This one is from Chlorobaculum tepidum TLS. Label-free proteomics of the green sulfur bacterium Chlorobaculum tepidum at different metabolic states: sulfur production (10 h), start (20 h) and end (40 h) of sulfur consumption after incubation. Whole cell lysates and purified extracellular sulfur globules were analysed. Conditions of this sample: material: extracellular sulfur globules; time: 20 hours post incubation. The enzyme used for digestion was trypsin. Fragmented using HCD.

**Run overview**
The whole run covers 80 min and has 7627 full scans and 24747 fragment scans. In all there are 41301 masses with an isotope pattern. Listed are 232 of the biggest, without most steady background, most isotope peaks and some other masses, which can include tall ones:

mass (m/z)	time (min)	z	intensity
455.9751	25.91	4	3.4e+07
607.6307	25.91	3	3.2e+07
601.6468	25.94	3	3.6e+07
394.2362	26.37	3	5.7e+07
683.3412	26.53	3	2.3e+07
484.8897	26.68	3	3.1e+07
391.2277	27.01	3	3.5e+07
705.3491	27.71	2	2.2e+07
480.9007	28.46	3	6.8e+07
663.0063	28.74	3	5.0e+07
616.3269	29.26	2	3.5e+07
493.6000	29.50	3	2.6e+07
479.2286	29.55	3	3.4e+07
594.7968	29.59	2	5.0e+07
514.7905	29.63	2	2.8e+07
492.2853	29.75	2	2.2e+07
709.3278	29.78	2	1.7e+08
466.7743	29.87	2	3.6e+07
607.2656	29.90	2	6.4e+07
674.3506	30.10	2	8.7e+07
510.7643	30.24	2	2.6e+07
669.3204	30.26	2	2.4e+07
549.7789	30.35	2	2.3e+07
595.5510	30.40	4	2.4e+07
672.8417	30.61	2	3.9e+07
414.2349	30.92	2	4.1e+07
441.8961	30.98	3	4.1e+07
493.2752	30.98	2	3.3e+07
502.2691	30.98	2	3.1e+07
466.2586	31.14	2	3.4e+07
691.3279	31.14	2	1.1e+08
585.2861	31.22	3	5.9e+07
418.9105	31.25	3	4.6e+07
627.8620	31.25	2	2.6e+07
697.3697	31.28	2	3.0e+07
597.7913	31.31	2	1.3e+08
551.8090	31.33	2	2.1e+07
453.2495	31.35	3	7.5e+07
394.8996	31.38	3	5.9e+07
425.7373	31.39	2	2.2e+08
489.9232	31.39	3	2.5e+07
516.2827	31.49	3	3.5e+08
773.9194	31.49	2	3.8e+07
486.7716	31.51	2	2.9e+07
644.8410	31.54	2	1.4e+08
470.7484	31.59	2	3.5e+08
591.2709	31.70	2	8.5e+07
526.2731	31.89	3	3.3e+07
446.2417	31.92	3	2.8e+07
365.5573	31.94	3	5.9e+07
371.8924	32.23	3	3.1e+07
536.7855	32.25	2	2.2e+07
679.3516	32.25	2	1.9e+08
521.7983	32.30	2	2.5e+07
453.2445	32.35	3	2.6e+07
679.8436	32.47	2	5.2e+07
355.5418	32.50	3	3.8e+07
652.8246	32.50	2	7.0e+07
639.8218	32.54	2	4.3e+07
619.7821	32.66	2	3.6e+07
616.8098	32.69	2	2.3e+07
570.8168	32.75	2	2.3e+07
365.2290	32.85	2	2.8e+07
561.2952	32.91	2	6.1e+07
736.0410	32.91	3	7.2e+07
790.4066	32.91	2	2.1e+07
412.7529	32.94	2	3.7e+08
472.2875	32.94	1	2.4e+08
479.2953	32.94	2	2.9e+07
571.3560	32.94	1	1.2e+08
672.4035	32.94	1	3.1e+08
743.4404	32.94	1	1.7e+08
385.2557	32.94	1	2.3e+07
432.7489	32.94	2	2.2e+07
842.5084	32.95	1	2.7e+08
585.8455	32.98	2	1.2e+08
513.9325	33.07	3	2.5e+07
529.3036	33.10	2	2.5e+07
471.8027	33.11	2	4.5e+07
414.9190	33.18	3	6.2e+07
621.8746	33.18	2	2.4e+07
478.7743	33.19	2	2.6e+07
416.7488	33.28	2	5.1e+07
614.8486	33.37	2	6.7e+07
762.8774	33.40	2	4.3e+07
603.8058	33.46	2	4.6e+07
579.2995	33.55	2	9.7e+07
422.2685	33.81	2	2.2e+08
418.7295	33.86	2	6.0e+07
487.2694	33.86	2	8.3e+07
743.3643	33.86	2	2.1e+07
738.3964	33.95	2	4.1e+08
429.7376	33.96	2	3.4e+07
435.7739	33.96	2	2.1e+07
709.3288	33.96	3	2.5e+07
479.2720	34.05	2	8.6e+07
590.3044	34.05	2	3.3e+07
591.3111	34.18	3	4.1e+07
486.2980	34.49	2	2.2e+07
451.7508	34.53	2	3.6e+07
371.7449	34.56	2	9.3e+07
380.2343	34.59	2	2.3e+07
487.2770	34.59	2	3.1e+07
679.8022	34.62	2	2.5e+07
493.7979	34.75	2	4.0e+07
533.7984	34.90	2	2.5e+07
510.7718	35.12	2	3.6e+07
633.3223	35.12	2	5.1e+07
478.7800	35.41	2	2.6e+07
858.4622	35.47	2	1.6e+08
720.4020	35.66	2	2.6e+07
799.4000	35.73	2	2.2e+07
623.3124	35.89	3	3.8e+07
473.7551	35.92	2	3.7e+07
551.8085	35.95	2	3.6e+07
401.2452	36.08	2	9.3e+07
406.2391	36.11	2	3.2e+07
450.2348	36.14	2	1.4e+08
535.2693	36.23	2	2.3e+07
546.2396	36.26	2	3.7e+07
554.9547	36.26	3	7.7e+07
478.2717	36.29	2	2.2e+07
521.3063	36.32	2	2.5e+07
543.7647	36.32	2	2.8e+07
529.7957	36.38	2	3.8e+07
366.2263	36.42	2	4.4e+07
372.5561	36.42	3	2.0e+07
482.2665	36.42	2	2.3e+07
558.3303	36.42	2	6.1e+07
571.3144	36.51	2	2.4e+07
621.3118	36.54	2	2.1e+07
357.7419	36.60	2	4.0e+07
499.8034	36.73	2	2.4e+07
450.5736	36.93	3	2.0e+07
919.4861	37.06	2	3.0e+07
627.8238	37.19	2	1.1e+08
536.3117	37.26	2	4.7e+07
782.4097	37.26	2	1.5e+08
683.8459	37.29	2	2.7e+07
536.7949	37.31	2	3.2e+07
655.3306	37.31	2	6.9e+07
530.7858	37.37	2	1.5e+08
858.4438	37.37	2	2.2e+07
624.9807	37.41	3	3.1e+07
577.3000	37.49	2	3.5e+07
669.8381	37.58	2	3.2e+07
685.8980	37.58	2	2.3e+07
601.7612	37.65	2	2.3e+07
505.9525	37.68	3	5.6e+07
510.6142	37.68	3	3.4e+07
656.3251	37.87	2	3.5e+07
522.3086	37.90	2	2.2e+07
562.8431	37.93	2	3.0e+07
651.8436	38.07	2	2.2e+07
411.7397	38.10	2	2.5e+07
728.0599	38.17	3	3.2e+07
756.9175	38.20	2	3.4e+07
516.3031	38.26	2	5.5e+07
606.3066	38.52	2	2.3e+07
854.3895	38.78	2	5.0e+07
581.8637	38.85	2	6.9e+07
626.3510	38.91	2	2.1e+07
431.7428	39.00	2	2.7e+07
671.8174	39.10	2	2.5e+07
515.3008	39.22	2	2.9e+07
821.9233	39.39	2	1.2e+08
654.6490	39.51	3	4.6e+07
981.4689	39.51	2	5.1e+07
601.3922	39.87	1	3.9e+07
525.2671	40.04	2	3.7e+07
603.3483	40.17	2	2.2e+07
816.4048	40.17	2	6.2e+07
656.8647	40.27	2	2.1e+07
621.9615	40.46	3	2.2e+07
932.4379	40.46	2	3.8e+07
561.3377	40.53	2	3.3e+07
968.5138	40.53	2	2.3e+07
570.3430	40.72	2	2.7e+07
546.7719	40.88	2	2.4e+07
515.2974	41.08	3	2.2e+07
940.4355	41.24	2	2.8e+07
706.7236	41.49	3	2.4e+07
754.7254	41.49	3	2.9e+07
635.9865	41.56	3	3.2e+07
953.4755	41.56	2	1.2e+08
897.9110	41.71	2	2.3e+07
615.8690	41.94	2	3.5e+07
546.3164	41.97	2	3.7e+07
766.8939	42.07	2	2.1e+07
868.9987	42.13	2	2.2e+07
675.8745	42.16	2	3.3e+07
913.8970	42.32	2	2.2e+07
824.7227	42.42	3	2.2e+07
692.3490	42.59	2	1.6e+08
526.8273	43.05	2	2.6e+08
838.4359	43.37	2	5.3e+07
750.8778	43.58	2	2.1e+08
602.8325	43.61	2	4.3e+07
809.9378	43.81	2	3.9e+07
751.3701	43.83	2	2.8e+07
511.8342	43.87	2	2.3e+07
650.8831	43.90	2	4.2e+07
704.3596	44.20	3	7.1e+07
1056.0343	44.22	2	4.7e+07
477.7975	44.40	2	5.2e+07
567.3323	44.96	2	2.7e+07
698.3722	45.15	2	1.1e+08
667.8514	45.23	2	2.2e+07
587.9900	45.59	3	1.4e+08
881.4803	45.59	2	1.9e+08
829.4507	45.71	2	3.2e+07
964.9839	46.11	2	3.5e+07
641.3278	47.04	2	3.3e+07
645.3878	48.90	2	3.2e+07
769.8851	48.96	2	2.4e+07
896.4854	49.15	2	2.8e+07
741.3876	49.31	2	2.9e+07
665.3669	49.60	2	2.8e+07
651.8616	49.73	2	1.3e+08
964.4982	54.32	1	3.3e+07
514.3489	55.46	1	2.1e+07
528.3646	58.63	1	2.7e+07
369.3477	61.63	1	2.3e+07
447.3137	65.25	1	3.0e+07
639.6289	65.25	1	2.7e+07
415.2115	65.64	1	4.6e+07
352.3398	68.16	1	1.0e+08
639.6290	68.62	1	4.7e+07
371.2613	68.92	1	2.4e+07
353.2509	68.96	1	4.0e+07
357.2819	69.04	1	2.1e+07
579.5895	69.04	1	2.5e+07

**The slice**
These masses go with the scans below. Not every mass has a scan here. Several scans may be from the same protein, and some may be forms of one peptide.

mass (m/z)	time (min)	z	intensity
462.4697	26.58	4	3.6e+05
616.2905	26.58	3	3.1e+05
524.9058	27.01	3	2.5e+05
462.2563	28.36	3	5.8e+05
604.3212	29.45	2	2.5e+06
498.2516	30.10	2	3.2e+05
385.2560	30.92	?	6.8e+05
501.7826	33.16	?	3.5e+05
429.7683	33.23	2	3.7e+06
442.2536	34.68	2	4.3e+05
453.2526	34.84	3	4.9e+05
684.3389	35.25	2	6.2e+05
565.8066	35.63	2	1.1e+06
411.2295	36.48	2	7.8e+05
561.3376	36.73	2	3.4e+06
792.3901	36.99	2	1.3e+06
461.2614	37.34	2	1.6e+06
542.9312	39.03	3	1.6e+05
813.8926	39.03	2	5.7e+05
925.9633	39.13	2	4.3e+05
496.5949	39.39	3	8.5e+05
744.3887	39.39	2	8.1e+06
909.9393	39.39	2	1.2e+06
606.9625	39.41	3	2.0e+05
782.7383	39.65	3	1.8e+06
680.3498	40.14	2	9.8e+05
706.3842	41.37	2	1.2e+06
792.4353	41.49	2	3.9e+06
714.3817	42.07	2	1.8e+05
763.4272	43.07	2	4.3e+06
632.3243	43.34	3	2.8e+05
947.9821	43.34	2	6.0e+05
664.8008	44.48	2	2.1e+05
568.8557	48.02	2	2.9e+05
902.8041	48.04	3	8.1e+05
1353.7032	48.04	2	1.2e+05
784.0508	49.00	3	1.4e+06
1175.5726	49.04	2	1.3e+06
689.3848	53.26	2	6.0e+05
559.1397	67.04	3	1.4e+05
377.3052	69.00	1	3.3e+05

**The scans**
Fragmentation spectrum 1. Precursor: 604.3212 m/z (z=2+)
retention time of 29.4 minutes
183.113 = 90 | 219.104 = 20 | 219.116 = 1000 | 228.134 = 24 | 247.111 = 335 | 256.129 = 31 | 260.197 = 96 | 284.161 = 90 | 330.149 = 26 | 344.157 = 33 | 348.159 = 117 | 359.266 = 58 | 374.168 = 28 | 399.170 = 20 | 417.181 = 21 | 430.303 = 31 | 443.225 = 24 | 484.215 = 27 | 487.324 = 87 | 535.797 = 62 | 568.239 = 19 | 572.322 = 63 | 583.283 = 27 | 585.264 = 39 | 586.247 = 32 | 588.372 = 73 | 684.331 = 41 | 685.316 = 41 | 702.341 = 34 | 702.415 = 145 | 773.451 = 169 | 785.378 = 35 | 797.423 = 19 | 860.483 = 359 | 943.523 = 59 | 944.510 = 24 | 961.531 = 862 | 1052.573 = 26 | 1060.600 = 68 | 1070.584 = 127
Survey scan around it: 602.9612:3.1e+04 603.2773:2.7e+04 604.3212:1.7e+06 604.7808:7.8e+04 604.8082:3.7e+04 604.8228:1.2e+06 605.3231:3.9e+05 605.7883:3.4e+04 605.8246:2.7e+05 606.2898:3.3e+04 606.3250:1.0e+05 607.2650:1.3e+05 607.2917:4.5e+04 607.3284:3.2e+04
Marked peaks: y2 +LK 260.20; y3 +V 359.27; y4 +A 430.30; y5 +G 487.32; y6 +T 588.37; y7 +N 702.42; y8 +A 773.45; y9 +S 860.48; y10 +T 961.53; y11 +V 1060.60; b2 +M[Oxidation]V 247.11; b3 +T 348.16; y10-H2O 943.52; y10-NH3 944.51; b2-CH4SO 183.11; b3-CH4SO 284.16; b3-H2O 330.15; b4-H2O 417.18; b9-CH4SO 785.38; a2 219.12; precursor-CH4SO^2 572.32; int. GAV 228.13; int. ANTG 344.16; int. TSAN 374.17
Peptide matches:
1) M[Oxidation]VTSANTGAVLK, 0.99

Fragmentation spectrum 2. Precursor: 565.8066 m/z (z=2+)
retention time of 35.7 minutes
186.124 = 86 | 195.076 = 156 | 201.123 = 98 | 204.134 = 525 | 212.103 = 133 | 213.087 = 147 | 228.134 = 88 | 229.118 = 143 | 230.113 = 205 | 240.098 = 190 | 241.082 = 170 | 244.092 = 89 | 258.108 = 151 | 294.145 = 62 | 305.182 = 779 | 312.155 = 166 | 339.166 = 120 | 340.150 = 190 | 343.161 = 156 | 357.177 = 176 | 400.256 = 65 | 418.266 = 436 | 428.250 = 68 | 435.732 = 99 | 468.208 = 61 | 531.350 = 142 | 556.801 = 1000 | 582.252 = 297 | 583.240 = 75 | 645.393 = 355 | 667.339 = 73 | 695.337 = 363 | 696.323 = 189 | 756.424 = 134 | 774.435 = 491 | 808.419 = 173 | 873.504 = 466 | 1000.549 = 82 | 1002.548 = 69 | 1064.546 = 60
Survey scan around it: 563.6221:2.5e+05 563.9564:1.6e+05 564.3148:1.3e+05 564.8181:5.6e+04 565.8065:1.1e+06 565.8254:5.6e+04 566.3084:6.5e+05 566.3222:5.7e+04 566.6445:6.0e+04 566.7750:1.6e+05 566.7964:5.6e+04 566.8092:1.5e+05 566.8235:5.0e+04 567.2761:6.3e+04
Marked peaks: y2 +GK 204.13; y3 +T 305.18; y4 +L 418.27; y5 +I 531.35; y6 +N 645.39; y7 +E 774.44; y8 +V 873.50; y9 +E 1002.55; b2 +QE 258.11; b3 +V 357.18; y2-H2O 186.12; y4-H2O 400.26; y7-H2O 756.42; y8-H2O^2 428.25; b2-H2O 240.10; b2-NH3 241.08; b3-H2O 339.17; b3-NH3 340.15; b4-H2O 468.21; b5-H2O 582.25; b5-NH3 583.24; b6-H2O 695.34; b6-NH3 696.32; b7-H2O 808.42; a2 230.11; precursor-H2O^2 556.80; int. EV-CO 201.12; int. NI 228.13; int. EV 229.12; int. EN 244.09; int. VEN 343.16
Peptide matches:
1) QEVENILTGK, 0.99

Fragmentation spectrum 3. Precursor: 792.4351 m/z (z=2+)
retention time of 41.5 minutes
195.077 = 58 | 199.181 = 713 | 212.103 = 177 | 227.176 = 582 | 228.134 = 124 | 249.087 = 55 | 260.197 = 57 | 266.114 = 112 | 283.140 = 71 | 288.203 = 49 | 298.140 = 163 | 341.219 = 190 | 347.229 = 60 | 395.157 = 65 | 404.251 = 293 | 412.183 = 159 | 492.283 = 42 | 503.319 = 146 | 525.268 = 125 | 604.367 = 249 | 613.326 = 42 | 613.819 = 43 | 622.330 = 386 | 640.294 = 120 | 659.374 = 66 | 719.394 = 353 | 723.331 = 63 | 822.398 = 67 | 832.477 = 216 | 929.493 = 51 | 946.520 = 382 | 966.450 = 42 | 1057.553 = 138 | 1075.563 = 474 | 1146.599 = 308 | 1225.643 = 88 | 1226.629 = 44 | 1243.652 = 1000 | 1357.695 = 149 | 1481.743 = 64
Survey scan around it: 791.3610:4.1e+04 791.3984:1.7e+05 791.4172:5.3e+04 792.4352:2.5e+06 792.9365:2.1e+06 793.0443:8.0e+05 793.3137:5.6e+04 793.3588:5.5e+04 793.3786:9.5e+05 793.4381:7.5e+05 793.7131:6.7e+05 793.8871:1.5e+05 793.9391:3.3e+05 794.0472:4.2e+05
Marked peaks: y2 +IK 260.20; y3 +S 347.23; y4 +G 404.25; y5 +V 503.32; y6 +T 604.37; y7 +D 719.39; y8 +L 832.48; y9 +N 946.52; y10 +E 1075.56; y11 +A 1146.60; y12 +P 1243.65; y12^2 622.33; y13 +N 1357.70; b2 +LL 227.18; b3 +N 341.22; y9-NH3 929.49; y10-H2O 1057.55; y12-H2O 1225.64; y12-NH3 1226.63; y12-H2O^2 613.33; y12-NH3^2 613.82; b5-NH3 492.28; a2 199.18; int. NP 212.10; int. LN 228.13; int. NPA 283.14; int. PAE 298.14; int. NPAE 412.18; int. PAENL 525.27; int. PAENLD 640.29
Peptide matches:
1) LLNPAENLDTVGSIK, 0.99

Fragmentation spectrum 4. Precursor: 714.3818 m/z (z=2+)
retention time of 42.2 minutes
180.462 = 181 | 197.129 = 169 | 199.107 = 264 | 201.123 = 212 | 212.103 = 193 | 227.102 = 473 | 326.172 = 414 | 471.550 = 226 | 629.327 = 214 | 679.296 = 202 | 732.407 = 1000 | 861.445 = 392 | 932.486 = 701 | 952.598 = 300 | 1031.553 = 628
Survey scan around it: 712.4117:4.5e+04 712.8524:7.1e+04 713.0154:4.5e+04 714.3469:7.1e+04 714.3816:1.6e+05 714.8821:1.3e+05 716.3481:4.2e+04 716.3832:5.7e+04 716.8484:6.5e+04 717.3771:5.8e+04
Marked peaks: y6 732.41; y7 +E 861.45; y8 +A 932.49; y9 +V 1031.55; y11^2 +PE 629.33; int. PE-CO 199.11; int. PE 227.10; int. PEV 326.17
Peptide matches:
1) GIPEVAEPIM[Dioxidation]IAR, 0.35

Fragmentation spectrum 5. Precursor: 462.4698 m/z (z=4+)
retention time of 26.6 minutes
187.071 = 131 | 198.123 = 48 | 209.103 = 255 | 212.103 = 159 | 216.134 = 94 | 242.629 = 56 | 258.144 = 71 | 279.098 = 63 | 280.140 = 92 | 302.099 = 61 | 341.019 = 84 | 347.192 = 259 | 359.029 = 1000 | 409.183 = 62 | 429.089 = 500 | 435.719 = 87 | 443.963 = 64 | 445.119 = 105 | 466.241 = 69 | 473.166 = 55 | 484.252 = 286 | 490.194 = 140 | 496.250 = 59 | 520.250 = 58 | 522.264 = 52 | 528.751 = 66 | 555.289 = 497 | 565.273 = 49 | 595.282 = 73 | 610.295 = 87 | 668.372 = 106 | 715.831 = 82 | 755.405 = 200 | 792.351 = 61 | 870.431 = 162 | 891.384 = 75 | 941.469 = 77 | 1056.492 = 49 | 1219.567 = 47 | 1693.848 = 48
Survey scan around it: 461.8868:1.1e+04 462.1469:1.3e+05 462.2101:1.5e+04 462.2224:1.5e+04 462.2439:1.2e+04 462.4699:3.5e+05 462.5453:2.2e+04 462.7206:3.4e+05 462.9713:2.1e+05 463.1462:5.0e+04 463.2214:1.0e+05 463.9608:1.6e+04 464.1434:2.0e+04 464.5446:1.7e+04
Marked peaks: y3 +AEK 347.19; y4 +H 484.25; y4^2 242.63; y5 +A 555.29; y6 +I 668.37; y7 +S 755.41; y8 +D 870.43; y8^2 435.72; y9 +A 941.47; y10 +D 1056.49; y10^2 528.75; y11 +Y 1219.57; y13^2 +PN 715.83; y14^3 +K 520.25; y2-H2O 258.14; y4-H2O 466.24; b6-H2O 496.25; b7-H2O 610.30; int. DA 187.07; int. SK-H2O 198.12; int. AH 209.10; int. PN 212.10; int. SK 216.13; int. YD 279.10; int. AHA 280.14; int. DAD 302.10; int. AHAE 409.18; int. PNYD 490.19
Peptide matches:
1) GGSSKPNYDADSIAHAEK, 0.99

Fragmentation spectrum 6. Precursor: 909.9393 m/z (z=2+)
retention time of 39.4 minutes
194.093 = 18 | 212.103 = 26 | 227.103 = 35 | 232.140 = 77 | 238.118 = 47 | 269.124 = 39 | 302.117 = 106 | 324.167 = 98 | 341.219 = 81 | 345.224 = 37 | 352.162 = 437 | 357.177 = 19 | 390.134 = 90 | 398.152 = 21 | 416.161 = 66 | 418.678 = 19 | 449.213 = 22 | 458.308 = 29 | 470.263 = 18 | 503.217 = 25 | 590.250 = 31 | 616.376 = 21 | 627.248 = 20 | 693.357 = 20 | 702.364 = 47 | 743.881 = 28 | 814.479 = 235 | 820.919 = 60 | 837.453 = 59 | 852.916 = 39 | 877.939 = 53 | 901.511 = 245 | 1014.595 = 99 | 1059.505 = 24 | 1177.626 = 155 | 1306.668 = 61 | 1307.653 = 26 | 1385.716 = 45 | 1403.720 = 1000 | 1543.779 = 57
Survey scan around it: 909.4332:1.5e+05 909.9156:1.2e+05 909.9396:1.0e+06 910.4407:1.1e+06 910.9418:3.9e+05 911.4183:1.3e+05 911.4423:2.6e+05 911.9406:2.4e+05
Marked peaks: y2 +GR 232.14; y3 +I 345.22; y4 +I 458.31; y6 +SA 616.38; y8 +PT 814.48; y9 +S 901.51; y10 +L 1014.60; y11 +M[Dioxidation] 1177.63; y12 +E 1306.67; y13 +P 1403.72; y13^2 702.36; y16^2 +PGM[Oxidation] 852.92; b3 +GGP 212.10; b4 +G 269.12; b5 +M[Oxidation] 416.16; y13-H2O 1385.72; y13-H2O^2 693.36; y15-CH4SO 1543.78; y16-CH4SO^2 820.92; b3-H2O 194.09; b5-CH4SO 352.16; b5-H2O 398.15; b6-CH4SO 449.21; precursor-CH4SO^2 877.94; int. PE 227.10; int. PGM[Oxidation] 302.12; int. PTSA 357.18; int. PEM[Dioxidation] 390.13; int. PTSAI 470.26; int. PEM[Dioxidation]L 503.22; int. PEM[Dioxidation]LS 590.25
Peptide matches:
1) GGPGM[Oxidation]PEM[Dioxidation]LSPTSAIIGR, 0.90

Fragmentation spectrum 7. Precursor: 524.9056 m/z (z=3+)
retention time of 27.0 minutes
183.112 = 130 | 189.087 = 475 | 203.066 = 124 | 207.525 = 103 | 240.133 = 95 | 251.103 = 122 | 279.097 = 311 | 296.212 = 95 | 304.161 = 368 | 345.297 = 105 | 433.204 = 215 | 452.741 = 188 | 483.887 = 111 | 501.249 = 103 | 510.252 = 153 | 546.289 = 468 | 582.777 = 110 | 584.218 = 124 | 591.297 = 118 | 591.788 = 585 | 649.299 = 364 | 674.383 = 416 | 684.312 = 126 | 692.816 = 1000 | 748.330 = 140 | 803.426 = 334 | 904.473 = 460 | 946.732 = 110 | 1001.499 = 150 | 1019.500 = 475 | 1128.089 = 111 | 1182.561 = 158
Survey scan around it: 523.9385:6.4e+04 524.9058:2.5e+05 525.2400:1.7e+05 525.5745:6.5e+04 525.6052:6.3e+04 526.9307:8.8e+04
Marked peaks: -
Peptide matches: unassigned

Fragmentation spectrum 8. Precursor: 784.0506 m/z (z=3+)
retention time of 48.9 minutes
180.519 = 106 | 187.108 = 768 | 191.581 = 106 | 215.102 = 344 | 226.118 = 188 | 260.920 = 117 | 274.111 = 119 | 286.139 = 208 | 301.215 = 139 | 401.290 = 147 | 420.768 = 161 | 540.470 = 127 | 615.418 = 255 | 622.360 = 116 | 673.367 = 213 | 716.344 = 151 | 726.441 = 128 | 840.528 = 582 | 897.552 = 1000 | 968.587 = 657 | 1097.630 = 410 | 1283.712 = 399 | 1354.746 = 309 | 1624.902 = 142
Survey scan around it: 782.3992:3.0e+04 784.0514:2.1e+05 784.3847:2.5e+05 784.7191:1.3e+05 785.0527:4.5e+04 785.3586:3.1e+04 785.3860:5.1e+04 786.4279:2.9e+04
Marked peaks: y3 +LLR 401.29; y5 +TL 615.42; y7 +PQ 840.53; y7^2 420.77; y8 +G 897.55; y9 +A 968.59; y10 +E 1097.63; y11 +W 1283.71; y12 +A 1354.75; b2 +DV 215.10; b3 +A 286.14; a2 187.11; int. PQ 226.12
Peptide matches:
1) DVAESSM[Oxidation]PYAWEAGPQTLLLR, 0.99

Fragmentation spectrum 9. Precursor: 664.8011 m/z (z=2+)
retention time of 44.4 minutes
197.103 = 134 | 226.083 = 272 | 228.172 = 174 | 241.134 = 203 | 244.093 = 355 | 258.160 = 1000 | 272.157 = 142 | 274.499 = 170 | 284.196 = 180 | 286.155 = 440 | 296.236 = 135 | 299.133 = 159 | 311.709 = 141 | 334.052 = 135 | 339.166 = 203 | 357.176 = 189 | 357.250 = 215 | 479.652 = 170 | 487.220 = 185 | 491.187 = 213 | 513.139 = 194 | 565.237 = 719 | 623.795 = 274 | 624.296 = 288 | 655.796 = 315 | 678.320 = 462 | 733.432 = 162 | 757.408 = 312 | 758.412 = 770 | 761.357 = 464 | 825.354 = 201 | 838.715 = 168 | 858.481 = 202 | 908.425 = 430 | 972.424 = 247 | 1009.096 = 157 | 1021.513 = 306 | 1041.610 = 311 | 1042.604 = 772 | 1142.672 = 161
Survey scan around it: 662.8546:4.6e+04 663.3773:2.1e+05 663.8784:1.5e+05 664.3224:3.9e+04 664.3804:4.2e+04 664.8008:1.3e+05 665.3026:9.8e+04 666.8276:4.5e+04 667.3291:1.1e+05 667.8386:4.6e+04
Marked peaks: y4 565.24; y5 +L 678.32; y6 +M[Oxidation] 825.35; y7 +F 972.42; b2 +QD 244.09; b3 +L 357.18; y3-NH3 491.19; y6-CH4SO 761.36; y7-CH4SO 908.43; y8-CH4SO 1021.51; b2-H2O 226.08; b3-H2O 339.17; b4-NH3 487.22; precursor-H2O^2 655.80
Peptide matches:
1) QDLFM[Oxidation]LGW[Dioxidation]DR, 0.85

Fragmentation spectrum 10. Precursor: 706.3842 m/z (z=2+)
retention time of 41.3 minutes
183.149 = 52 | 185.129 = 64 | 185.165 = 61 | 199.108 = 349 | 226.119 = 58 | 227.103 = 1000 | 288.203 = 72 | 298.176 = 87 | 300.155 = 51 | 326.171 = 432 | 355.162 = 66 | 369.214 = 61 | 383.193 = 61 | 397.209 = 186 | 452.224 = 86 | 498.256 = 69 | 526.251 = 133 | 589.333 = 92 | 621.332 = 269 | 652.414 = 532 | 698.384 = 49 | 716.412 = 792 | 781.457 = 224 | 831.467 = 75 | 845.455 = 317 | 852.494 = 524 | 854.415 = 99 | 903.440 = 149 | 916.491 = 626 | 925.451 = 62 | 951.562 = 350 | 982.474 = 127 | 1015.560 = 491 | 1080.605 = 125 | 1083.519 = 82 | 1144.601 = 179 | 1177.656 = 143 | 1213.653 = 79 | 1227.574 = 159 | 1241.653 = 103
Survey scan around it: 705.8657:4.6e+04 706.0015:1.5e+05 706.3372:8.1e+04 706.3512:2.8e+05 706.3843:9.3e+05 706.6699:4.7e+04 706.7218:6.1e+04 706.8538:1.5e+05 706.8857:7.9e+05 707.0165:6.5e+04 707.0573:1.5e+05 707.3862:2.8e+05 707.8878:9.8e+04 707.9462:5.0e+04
Marked peaks: y6 716.41; y7 +E 845.46; y8 +A 916.49; y9 +V 1015.56; y10 +E 1144.60; y11 +P 1241.65; y11^2 621.33; b4 397.21; y6-CH4SO 652.41; y7-CH4SO 781.46; y8-CH4SO 852.49; y9-CH4SO 951.56; y10-CH4SO 1080.61; y11-CH4SO 1177.66; y11-CH4SO^2 589.33; a4 369.21; int. EVA 300.16; int. PEV 326.17; int. PEVAE 526.25
Peptide matches:
1) GIPEVAEPIM[Oxidation]IAR, 0.99

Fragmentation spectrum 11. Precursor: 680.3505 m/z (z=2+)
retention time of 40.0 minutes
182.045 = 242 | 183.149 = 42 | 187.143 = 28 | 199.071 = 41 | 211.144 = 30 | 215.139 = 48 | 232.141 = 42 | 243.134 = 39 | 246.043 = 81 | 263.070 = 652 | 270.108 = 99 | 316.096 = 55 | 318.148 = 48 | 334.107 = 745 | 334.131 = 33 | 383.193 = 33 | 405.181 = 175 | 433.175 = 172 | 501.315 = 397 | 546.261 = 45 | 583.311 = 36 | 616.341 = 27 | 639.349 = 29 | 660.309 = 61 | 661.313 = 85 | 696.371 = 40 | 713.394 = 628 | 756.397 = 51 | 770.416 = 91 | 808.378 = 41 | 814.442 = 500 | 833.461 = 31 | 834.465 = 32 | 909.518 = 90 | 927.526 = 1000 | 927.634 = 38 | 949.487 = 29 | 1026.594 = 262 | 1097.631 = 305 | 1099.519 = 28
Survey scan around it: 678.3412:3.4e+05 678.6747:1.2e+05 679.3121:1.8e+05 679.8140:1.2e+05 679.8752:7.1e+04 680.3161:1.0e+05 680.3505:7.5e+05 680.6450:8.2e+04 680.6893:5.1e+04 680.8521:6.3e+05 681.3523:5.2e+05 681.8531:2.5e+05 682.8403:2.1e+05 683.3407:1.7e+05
Marked peaks: y2 +GR 232.14; y5 +GLV 501.32; y6 +D 616.34; y7 +P 713.39; y8 +T 814.44; y9 +L 927.53; y10 +V 1026.59; y11 +A 1097.63; b2 +DM[Oxidation] 263.07; b3 +A 334.11; b4 +V 433.18; b5 +L 546.26; y7-NH3 696.37; y9-H2O 909.52; b2-CH4SO 199.07; b3-CH4SO 270.11; b3-H2O 316.10; b6-CH4SO 583.31; a4 405.18; int. LT-CO 187.14; int. LT 215.14; int. M[Oxidation]AV 318.15; int. PDGL 383.19
Peptide matches:
1) DM[Oxidation]AVLTPDGLVGR, 0.99

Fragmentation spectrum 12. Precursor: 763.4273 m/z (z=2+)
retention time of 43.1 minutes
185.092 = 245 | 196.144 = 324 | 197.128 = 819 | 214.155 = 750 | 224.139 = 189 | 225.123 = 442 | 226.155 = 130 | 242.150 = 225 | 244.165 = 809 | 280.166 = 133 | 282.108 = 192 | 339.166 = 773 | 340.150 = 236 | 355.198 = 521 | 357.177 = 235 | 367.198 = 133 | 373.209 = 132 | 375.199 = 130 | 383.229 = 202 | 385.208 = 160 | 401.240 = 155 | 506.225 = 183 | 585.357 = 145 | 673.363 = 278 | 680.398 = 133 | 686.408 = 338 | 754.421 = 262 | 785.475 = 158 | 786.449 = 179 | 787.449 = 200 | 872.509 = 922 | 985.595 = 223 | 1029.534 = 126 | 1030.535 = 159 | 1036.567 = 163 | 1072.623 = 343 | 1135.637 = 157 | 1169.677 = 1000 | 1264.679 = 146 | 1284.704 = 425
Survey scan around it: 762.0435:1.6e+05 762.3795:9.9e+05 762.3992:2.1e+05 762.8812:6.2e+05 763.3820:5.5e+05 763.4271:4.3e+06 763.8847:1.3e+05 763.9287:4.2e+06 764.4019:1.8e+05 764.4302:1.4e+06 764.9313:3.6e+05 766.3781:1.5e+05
Marked peaks: y2 +PK 244.17; y3 +E 373.21; y5 +LV 585.36; y6 +T 686.41; y7 +V 785.48; y8 +S 872.51; y9 +I 985.60; y10 +S 1072.62; y11 +P 1169.68; y12 +D 1284.70; b2 +QL 242.15; b3 +D 357.18; y2-H2O 226.16; y3-H2O 355.20; b2-H2O 224.14; b2-NH3 225.12; b3-H2O 339.17; b3-NH3 340.15; b10-H2O 1036.57; b11-H2O 1135.64; b12-H2O 1264.68; a2 214.16; precursor-H2O^2 754.42; int. PS 185.09; int. PSIS 385.21; int. ISVT 401.24
Peptide matches:
1) QLDPSISVTLVEPK, 0.99
Probable co-eluting peptide: ISFM[Oxidation]NEIANIAER [z=2] - y3 375.20; y6 673.36; y7 786.45; y9 1029.53

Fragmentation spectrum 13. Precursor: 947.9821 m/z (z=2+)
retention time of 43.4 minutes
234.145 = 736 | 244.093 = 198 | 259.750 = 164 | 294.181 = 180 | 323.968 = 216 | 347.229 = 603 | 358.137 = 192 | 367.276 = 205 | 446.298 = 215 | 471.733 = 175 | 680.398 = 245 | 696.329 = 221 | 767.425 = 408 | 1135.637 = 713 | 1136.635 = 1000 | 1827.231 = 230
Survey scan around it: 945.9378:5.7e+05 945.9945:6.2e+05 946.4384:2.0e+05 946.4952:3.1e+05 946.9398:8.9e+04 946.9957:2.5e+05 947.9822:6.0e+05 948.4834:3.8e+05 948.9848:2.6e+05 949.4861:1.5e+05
Marked peaks: y2 +SK 234.15; y3 +L 347.23; y4 +V 446.30; y6 +SF 680.40; y7 +S 767.43; y11 1135.64; b8-CH4SO 696.33; int. EN 244.09; int. GGEN 358.14; y11 M+1 1136.64
Peptide matches:
1) VGVGGENM[Oxidation]PASLSSFVLSK, 0.90

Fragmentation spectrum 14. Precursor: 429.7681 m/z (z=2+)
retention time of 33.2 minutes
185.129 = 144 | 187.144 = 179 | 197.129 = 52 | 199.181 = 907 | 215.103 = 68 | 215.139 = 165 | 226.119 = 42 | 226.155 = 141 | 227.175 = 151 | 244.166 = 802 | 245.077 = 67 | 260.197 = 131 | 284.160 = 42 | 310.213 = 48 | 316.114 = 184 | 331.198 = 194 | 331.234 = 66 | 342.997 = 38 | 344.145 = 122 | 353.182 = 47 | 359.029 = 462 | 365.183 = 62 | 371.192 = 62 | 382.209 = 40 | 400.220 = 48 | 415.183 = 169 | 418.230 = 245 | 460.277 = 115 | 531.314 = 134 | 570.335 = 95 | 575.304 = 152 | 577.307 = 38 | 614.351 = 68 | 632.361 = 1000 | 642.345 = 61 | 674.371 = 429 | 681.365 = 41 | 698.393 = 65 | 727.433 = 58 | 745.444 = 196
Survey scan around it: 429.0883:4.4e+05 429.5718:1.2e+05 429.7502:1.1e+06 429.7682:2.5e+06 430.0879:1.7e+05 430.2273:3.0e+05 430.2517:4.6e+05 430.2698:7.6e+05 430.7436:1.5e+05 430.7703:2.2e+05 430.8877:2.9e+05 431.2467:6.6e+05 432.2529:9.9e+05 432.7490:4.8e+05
Marked peaks: y2 +PK 244.17; y3 +S 331.20; y4 +S 418.23; y5 +L 531.31; y6 +T 632.36; y7 +I 745.44; b2 +II 227.18; y2-H2O 226.16; y4-H2O 400.22; y6-H2O 614.35; y7-H2O 727.43; b3-H2O 310.21; a2 199.18; int. IT-CO 187.14; int. IT-H2O 197.13; int. IT 215.14
Peptide matches:
1) IITLSSPK, 0.99
Probable co-eluting peptide: AIVDEALK [z=2] - b2 185.13; y2 260.20; y3 331.23; y4 460.28; y5 575.30; y6 674.37

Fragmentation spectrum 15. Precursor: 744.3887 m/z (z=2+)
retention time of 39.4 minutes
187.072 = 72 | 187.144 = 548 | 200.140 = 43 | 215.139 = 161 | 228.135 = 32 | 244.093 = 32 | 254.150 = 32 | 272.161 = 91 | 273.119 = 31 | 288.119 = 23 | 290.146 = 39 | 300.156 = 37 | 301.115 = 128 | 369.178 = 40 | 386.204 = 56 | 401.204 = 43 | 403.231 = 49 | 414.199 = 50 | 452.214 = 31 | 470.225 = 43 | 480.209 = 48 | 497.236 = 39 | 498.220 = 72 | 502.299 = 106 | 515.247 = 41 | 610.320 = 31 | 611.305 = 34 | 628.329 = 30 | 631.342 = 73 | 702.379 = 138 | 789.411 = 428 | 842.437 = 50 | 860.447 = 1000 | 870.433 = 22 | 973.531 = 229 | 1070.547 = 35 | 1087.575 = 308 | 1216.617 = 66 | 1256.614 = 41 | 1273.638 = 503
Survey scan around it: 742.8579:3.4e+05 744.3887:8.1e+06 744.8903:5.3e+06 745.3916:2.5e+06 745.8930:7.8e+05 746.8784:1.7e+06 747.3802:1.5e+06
Marked peaks: y2 +DR 290.15; y3 +L 403.23; y4 +V 502.30; y5 +E 631.34; y6 +A 702.38; y7 +S 789.41; y8 +A 860.45; y9 +I 973.53; y10 +N 1087.58; y11 +E 1216.62; y12 +G 1273.64; b2 +TL 215.14; b3 +G 272.16; b4 +E 401.20; b5 +N 515.25; b6 +I 628.33; y2-NH3 273.12; y3-NH3 386.20; y8-H2O 842.44; y10-NH3 1070.55; y12-NH3 1256.61; b3-H2O 254.15; b5-H2O 497.24; b5-NH3 498.22; b6-H2O 610.32; b6-NH3 611.31; a2 187.14; int. GE 187.07; int. NI-CO 200.14; int. NI 228.14; int. EN 244.09; int. SAE 288.12; int. LGE 300.16; int. GEN 301.12; int. LGEN 414.20
Peptide matches:
1) TLGENIASAEVLDR, 0.99

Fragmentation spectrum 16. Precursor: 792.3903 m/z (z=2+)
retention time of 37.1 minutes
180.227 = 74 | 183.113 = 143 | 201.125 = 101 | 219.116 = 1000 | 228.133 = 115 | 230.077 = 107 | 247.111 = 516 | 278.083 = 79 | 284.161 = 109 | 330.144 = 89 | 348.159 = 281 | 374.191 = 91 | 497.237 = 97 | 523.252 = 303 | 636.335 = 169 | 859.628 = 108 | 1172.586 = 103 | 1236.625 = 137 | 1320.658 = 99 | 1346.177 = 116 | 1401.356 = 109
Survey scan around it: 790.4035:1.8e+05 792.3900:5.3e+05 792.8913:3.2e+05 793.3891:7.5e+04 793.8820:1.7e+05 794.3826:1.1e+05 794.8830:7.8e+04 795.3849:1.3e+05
Compared with scan 1, the neutral mass is about 376.14 Da heavier. The peaks in common include scan 1's b2 and b3. Moved by the same mass: scan 1's y2 to 636.34 (y5 here), y9 to 1236.63 (y12 here).
Marked peaks: y4 523.25; y5 +L 636.34; y12 1236.63; b2 +M[Oxidation]V 247.11; b3 +T 348.16; b2-CH4SO 183.11; b3-CH4SO 284.16; a2 219.12; int. VT 201.13; int. GAV 228.13; int. ND 230.08
Peptide matches:
1) M[Oxidation]VTSANTGAVLKNDF, 0.90

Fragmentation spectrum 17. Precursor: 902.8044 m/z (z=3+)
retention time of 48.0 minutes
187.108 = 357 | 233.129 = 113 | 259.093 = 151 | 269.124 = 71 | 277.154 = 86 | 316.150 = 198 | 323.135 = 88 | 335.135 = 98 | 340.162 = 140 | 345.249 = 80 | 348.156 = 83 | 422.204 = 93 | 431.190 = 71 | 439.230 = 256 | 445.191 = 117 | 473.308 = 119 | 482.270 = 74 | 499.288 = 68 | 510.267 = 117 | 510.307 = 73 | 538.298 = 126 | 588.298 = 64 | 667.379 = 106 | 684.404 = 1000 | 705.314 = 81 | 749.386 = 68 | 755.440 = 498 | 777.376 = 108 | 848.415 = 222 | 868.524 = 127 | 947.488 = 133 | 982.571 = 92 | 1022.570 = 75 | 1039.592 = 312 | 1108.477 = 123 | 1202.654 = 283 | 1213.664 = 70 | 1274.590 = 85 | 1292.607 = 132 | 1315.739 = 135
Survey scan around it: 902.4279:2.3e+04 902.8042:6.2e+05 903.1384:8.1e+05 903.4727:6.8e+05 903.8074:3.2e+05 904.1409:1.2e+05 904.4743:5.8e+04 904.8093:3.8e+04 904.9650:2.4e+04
Marked peaks: y3 +VVK 345.25; y5 +GA 473.31; y7 +PN 684.40; y8 +A 755.44; y9 +L 868.52; y10 +N 982.57; y11 +G 1039.59; y12 +Y 1202.65; y13 +L 1315.74; b2 +SV 187.11; b3 +E 316.15; b4 +E 445.19; b6 +PY 705.31; b11 1108.48; b13 +LA 1292.61; y7-NH3 667.38; y11-NH3 1022.57; b13-H2O 1274.59; int. EE 259.09; int. PNG 269.12; int. LY 277.15; int. YGN 335.14; int. APNG 340.16; int. PYS 348.16; int. PNGAV 439.23; int. PNGAVV 538.30
Peptide matches:
1) SVEEPYSTTGGLAVLYGNLAPNGAVVK, 0.99

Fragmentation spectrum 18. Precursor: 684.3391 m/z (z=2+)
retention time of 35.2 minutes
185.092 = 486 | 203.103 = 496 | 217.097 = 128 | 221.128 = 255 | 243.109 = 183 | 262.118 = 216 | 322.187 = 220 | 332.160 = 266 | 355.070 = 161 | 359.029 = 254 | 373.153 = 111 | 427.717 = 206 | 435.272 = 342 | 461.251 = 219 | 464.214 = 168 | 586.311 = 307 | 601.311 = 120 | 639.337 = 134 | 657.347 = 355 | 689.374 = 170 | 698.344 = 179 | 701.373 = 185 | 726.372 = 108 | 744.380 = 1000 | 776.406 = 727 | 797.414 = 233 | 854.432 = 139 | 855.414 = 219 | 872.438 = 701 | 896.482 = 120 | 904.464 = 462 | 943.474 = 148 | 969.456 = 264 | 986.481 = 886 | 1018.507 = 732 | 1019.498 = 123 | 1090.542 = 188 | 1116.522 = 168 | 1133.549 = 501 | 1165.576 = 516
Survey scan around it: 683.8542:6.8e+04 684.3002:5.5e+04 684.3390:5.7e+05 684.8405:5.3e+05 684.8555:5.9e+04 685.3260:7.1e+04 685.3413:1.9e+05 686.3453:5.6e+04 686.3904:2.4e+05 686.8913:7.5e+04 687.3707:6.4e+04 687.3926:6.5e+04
Marked peaks: -
Peptide matches: no peptide assigned

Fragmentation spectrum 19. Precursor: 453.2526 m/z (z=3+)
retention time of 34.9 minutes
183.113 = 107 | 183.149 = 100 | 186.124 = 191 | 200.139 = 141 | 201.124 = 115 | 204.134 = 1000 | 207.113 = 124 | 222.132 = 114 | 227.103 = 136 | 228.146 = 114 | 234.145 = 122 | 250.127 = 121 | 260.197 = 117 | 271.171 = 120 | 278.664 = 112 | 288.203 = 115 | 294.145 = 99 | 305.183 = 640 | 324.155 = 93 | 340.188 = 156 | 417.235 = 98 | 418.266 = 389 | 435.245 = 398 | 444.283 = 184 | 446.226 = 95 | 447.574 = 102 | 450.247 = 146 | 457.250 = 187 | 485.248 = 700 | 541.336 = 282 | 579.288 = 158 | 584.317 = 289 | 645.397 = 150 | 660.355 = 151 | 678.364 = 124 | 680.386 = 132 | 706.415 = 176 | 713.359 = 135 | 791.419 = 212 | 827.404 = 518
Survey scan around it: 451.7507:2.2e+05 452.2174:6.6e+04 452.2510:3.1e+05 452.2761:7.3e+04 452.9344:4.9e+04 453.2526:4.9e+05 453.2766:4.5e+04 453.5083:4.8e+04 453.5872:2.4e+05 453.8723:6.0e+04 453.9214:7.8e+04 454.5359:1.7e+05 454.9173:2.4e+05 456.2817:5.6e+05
Against scan 2, the neutral mass is about 227.14 Da heavier. Recurring here: scan 2's y2, y3, y4 and y6. Shifted by that mass: scan 2's b2 to 485.25 (b4 here), b3 to 584.32 (b5 here).
Marked peaks: y2 +GK 204.13; y3 +T 305.18; y4 +L 418.27; y6 +NI 645.40; b2 +AR 228.15; b4 +QE 485.25; b5 +V 584.32; b6 +E 713.36; b7 +N 827.40; y2-H2O 186.12; y4-NH3^2 201.12; a4 457.25; precursor-NH3^3 447.57
Peptide matches:
1) ARQEVENILTGK, 0.99

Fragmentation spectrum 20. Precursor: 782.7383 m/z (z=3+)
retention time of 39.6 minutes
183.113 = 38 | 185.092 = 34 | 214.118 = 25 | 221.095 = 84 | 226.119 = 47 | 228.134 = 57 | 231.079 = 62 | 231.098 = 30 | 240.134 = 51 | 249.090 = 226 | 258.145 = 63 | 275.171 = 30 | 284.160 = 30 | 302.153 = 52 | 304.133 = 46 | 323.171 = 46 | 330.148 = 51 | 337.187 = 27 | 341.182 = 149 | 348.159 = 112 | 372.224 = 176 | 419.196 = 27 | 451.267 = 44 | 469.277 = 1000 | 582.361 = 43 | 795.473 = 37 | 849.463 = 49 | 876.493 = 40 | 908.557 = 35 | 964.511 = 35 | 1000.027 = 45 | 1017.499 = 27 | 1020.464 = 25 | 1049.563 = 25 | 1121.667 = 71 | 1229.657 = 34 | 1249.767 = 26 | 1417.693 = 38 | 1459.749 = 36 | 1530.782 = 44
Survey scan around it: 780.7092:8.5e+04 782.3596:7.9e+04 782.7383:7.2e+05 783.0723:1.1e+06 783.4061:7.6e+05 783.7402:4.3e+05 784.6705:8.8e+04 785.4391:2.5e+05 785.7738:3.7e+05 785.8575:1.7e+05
Marked peaks: y2 +QK 275.17; y3 +P 372.22; y4 +P 469.28; y5 +I 582.36; y7 +NV 795.47; y8 +I 908.56; y11 +GGV 1121.67; y12 +K 1249.77; y16^2 849.46; y18^2 +TE 964.51; y19^2 +A 1000.03; y20^2 +V 1049.56; b2 +M[Oxidation]T 249.09; b3 +V 348.16; b4 +A 419.20; y2-NH3 258.15; y4-H2O 451.27; b2-CH4SO 185.09; b2-H2O 231.08; b3-CH4SO 284.16; b3-H2O 330.15; a2 221.10; int. NV 214.12; int. PQ 226.12; int. IN 228.13; int. TE 231.10; int. PPQ 323.17
Peptide matches:
1) M[Oxidation]TVATEFGDEKGGVINVIPPQK, 0.99

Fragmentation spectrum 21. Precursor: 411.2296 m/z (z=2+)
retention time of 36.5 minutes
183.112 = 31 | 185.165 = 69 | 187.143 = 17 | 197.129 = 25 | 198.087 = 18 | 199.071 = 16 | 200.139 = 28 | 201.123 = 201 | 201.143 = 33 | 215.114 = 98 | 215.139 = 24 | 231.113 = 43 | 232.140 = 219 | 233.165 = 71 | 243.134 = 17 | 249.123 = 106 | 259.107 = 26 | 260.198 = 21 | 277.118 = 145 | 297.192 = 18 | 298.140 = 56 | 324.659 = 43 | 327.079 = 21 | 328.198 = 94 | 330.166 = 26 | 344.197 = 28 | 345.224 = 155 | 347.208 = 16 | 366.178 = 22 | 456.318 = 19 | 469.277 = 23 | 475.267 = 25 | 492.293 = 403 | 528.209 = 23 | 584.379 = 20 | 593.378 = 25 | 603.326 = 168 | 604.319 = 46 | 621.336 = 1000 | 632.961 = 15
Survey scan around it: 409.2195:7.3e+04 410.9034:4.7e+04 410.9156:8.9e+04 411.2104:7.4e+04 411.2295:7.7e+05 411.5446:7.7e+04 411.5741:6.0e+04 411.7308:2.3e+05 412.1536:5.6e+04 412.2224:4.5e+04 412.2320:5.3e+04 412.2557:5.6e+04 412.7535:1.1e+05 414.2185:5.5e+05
Marked peaks: y2 +GR 232.14; y3 +I 345.22; y4 +F 492.29; y5 +E 621.34; b2 +SI 201.12; b3 +E 330.17; y2-NH3 215.11; y3-NH3 328.20; y4-NH3 475.27; y5-H2O 603.33; b2-H2O 183.11; int. IE-CO 215.14; int. IE 243.13; int. EF-CO 249.12; int. EF-H2O 259.11; int. EF 277.12
Peptide matches:
1) SIEFIGR, 0.99

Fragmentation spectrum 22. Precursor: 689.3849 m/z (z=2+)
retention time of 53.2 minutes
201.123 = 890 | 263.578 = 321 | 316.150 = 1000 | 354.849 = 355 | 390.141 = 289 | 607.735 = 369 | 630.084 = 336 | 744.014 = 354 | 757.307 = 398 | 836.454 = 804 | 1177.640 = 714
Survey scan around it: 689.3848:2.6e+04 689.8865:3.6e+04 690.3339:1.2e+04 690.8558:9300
Marked peaks: y8 836.45; y11 +DLI 1177.64; b2 +TV 201.12; b3 +D 316.15
Peptide matches:
1) TVDLISVFEAVGK, 0.90

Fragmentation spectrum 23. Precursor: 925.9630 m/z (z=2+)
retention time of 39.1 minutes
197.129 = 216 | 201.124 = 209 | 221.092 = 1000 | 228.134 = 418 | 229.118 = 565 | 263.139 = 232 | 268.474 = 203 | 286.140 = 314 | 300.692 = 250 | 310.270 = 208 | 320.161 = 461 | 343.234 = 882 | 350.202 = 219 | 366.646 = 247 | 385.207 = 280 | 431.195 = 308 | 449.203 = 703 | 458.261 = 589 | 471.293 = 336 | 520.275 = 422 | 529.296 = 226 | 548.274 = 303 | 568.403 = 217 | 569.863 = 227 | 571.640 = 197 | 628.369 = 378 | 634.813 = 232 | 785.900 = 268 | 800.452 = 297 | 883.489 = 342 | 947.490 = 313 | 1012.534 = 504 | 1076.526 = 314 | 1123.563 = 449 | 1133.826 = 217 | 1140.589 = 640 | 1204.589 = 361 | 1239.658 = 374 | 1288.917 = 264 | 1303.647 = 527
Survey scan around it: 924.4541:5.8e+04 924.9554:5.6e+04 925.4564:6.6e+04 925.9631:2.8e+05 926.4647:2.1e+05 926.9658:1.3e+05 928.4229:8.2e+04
Marked peaks: y3 +PVK 343.23; y4 +D 458.26; y6 +GI 628.37; y8 +AT 800.45; y9 +M[Oxidation] 947.49; y10 +E 1076.53; y11 +Q 1204.59; y12 +V 1303.65; b2 +YG 221.09; b3 +V 320.16; b4 +E 449.20; b5 +V 548.27; y9-CH4SO 883.49; y10-CH4SO 1012.53; y11-CH4SO 1140.59; y12-CH4SO 1239.66; b4-H2O 431.20; a5 520.28; int. PV 197.13; int. VE-CO 201.12; int. VQ 228.13; int. VE 229.12; int. GVE 286.14; int. GVEV 385.21
Peptide matches:
1) YGVEVVQEM[Oxidation]ATGIDPVK, 0.99

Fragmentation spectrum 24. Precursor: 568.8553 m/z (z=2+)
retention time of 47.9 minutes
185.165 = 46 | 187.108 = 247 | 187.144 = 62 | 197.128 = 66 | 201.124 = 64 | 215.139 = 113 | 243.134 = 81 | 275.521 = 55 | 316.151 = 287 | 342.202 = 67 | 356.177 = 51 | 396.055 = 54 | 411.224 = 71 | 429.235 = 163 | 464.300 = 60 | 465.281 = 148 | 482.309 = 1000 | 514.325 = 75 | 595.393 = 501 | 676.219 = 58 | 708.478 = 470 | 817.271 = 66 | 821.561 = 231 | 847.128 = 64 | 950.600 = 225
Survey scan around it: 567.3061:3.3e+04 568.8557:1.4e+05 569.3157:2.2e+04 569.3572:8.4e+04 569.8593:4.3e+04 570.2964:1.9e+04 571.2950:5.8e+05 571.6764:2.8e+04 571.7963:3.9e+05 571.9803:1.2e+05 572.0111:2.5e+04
Marked peaks: y4 482.31; y5 +I 595.39; y6 +L 708.48; y7 +L 821.56; y8 +E 950.60; b2 +SV 187.11; b3 +E 316.15; b4 +L 429.24; y4-H2O 464.30; y4-NH3 465.28; b4-H2O 411.22; int. EL-CO 215.14; int. EL 243.13; int. VEL 342.20
Peptide matches:
1) SVELLIPPLR, 0.99

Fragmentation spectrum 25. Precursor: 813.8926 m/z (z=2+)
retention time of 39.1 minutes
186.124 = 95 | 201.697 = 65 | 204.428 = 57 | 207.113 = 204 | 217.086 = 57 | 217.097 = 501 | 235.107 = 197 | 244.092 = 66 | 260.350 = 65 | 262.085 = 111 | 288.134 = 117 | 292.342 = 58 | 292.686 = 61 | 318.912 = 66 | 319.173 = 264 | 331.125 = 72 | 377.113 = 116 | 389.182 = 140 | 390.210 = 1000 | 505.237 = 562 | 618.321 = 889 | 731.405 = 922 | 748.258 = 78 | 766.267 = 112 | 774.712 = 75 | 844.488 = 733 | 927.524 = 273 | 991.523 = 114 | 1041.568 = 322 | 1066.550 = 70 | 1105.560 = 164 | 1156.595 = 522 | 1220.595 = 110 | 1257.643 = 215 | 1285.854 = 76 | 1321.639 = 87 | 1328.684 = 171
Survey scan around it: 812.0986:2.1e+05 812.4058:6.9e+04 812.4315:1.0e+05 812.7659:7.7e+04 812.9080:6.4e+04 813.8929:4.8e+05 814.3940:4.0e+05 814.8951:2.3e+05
Marked peaks: y3 +GSR 319.17; y4 +A 390.21; y5 +D 505.24; y6 +I 618.32; y7 +I 731.41; y8 +L 844.49; y9 +M[Oxidation] 991.52; y10 +N 1105.56; y11 +D 1220.60; y12 +T 1321.64; b2 +FS 235.11; y9-CH4SO 927.52; y10-CH4SO 1041.57; y11-CH4SO 1156.60; y12-CH4SO 1257.64; y13-CH4SO 1328.68; b2-H2O 217.10; b3-H2O 288.13; b4-H2O 389.18; b7-NH3 766.27; a2 207.11; int. DAG 244.09; int. NM[Oxidation] 262.09; int. TDN 331.13; int. DNM[Oxidation] 377.11
Peptide matches:
1) FSATDNM[Oxidation]LIIDAGSR, 0.99

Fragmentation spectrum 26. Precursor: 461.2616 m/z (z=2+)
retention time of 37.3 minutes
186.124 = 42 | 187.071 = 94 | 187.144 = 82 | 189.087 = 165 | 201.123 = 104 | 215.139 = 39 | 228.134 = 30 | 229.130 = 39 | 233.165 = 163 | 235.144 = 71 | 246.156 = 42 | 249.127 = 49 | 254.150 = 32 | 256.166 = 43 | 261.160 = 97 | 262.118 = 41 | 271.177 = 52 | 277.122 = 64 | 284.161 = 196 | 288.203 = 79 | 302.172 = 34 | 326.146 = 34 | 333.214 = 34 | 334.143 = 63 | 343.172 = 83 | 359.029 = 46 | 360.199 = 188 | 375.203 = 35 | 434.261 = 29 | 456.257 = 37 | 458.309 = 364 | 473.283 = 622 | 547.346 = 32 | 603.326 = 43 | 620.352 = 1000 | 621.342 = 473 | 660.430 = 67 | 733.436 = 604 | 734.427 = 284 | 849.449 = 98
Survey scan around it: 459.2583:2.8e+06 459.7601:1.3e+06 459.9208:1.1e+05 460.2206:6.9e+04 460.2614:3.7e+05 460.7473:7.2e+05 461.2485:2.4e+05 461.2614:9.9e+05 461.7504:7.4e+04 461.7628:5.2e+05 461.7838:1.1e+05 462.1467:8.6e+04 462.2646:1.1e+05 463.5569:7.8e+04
Marked peaks: y2 +AR 246.16; y3 +N 360.20; y4 +L 473.28; y5 +F 620.35; y6 +L 733.44; b2 +ST 189.09; b3 +L 302.17; y2-NH3 229.13; y3-NH3 343.17; y4-NH3 456.26; y5-NH3 603.33; b3-H2O 284.16; int. TL-CO 187.14; int. TL 215.14; int. LN 228.13; int. LF-CO 233.17; int. LF 261.16; int. FLN 375.20
Peptide matches:
1) STLFLNAR, 0.99
Probable co-eluting peptide: VYILTSVK [z=2] - y3 333.21; y4 434.26; y5 547.35; y6 660.43

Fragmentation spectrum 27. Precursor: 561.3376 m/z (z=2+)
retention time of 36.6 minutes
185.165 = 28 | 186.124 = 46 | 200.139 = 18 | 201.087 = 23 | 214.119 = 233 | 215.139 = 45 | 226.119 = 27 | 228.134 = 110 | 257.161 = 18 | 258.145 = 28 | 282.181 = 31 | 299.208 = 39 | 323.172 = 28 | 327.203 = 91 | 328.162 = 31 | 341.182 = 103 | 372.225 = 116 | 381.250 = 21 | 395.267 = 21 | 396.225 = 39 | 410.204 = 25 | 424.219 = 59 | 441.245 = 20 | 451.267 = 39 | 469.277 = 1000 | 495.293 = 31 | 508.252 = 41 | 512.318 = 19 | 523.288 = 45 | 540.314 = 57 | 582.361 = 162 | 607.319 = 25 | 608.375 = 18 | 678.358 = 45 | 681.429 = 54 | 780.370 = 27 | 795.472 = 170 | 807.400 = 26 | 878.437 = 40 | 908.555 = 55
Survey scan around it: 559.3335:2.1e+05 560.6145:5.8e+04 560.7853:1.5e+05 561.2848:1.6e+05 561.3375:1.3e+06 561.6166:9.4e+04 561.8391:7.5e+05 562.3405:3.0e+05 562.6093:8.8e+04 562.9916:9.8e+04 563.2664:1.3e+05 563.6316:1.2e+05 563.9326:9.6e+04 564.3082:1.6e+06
Against scan 20, the neutral mass is about 1224.53 Da lighter. The peaks in common include that scan's y3, y4, y5, y7 and y8.
Marked peaks: y3 +PQK 372.23; y4 +P 469.28; y5 +I 582.36; y6 +V 681.43; y7 +N 795.47; y8 +I 908.56; b3 +GGV 214.12; b4 +I 327.20; b5 +N 441.25; b6 +V 540.31; y2-H2O 257.16; y2-NH3 258.15; y4-H2O 451.27; b5-NH3 424.22; b6-NH3 523.29; a3 186.12; a4 299.21; a6 512.32; int. IN-CO 200.14; int. PQ 226.12; int. IN 228.13; int. PPQ 323.17
Peptide matches:
1) GGVINVIPPQK, 0.99

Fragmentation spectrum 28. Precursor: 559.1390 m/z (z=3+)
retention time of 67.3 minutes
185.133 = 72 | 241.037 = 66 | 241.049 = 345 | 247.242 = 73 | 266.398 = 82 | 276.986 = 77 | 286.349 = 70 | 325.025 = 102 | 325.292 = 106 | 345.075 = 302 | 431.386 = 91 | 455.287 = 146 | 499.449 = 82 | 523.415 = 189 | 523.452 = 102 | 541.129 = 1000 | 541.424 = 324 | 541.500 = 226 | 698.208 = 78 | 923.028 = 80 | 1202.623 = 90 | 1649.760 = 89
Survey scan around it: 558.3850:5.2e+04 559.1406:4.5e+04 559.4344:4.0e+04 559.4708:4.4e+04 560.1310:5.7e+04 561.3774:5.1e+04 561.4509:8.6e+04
Marked peaks: -
Peptide matches: unknown

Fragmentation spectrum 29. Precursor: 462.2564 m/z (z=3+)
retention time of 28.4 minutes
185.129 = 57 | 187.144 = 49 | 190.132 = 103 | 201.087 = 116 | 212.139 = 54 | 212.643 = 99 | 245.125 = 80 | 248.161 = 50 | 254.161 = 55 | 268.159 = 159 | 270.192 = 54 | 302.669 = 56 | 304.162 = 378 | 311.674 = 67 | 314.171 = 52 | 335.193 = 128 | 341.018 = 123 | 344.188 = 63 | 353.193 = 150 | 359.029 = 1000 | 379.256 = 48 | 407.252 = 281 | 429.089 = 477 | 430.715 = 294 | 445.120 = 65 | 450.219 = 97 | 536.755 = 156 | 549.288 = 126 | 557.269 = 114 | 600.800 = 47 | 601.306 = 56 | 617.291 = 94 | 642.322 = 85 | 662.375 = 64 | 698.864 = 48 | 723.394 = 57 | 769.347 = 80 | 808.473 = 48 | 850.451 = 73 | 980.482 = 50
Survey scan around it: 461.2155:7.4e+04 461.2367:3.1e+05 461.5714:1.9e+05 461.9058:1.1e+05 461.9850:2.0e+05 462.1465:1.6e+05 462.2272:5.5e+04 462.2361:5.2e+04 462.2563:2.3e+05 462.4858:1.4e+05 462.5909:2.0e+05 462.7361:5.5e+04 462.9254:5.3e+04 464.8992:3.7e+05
Marked peaks: y2 +TK 248.16; y3 +S 335.19; y4 +D 450.22; y5 +V 549.29; y6 +L 662.38; y8 +ST 850.45; b2 +RL 270.19; b3 +H 407.25; b4^2 +Q 268.16; b5^2 +S 311.67; b6 +T 723.39; b5-H2O^2 302.67; b6-H2O^2 353.19; a3 379.26
Peptide matches:
1) RLHQSTLVDSTK, 0.99

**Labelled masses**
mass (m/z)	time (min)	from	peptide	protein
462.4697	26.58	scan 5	GGSSKPNYDADSIAHAEK	aroF
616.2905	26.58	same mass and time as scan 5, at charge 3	GGSSKPNYDADSIAHAEK	aroF
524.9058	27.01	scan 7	not assigned	-
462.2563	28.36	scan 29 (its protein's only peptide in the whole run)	RLHQSTLVDSTK	rpmI (rests on one peptide)
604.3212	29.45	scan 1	M[Oxidation]VTSANTGAVLK	ilvD
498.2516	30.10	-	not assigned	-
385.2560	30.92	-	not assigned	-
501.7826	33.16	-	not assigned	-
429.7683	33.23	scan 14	IITLSSPK	aroF
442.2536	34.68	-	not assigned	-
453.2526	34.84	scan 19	ARQEVENILTGK	aroF
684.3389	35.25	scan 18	not assigned	-
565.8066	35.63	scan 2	QEVENILTGK	aroF
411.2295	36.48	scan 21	SIEFIGR	Sigma-54-dependent transcriptional regulator (Q8KCC5)
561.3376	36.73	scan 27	GGVINVIPPQK	fccB-1
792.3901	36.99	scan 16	M[Oxidation]VTSANTGAVLKNDF	ilvD
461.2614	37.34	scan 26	STLFLNAR	pyrC
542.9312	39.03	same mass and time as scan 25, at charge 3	FSATDNM[Oxidation]LIIDAGSR	Cell shape-determining protein MreC (Q8KEW4)
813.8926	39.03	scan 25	FSATDNM[Oxidation]LIIDAGSR	Cell shape-determining protein MreC (Q8KEW4)
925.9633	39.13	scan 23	YGVEVVQEM[Oxidation]ATGIDPVK	fccB-1
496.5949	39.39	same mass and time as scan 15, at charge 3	TLGENIASAEVLDR	ilvD
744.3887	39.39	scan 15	TLGENIASAEVLDR	ilvD
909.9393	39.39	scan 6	GGPGM[Oxidation]PEM[Dioxidation]LSPTSAIIGR	ilvD
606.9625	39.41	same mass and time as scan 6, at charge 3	GGPGM[Oxidation]PEM[Dioxidation]LSPTSAIIGR	ilvD
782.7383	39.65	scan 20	M[Oxidation]TVATEFGDEKGGVINVIPPQK	fccB-1
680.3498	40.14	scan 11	DM[Oxidation]AVLTPDGLVGR	Cell shape-determining protein MreC (Q8KEW4)
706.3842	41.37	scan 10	GIPEVAEPIM[Oxidation]IAR	pyrC
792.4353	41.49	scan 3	LLNPAENLDTVGSIK	pyrC
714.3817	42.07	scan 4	GIPEVAEPIM[Dioxidation]IAR (only a guess)	pyrC, if the peptide is right
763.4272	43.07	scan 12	QLDPSISVTLVEPK	fccB-1
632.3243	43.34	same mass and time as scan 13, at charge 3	VGVGGENM[Oxidation]PASLSSFVLSK	pth
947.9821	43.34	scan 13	VGVGGENM[Oxidation]PASLSSFVLSK	pth
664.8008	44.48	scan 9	QDLFM[Oxidation]LGW[Dioxidation]DR	fccB-1
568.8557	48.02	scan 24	SVELLIPPLR	Sigma-54-dependent transcriptional regulator (Q8KCC5)
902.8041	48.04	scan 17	SVEEPYSTTGGLAVLYGNLAPNGAVVK	ilvD
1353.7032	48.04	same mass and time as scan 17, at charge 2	SVEEPYSTTGGLAVLYGNLAPNGAVVK	ilvD
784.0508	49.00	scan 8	DVAESSM[Oxidation]PYAWEAGPQTLLLR	fccB-1
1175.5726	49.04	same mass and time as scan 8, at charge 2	DVAESSM[Oxidation]PYAWEAGPQTLLLR	fccB-1
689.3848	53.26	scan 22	TVDLISVFEAVGK	ilvD
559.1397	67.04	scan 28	not assigned	-
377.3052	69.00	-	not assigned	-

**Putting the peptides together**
- Scans 1, 6, 15, 16, 17 and 22: 6 peptides of Dihydroxy-acid dehydratase (ilvD, Q8KER4). These scans cover residues 157-169, 349-362, 367-393, 441-458 and 546-560 of its 560 residues.
- Scans 2, 5, 14 and 19: 4 peptides of Phospho-2-dehydro-3-deoxyheptonate aldolase (aroF, Q8KDR4). These scans cover residues 12-19, 38-49 and 234-251 of its 353 residues.
- Scans 3, 10 and 26: 3 peptides of Dihydroorotase (pyrC, Q8KDK5). These scans cover residues 2-24 and 208-220 of its 439 residues. Scan 4 may belong here too.
- Scans 8, 9, 12, 20, 23 and 27: 6 peptides of Sulfide dehydrogenase, flavoprotein subunit (fccB-1, Q8KDN1). These scans cover residues 57-70, 103-119, 154-174, 233-242 and 267-288 of its 430 residues.
- Scans 11 and 25: 2 peptides of Cell shape-determining protein MreC (CT0568, Q8KEW4). These scans cover residues 126-140 and 146-158 of its 288 residues.
- Scans 21 and 24: 2 peptides of Sigma-54-dependent transcriptional regulator (CT1497, Q8KCC5). These scans cover residues 4-10 and 170-179 of its 376 residues.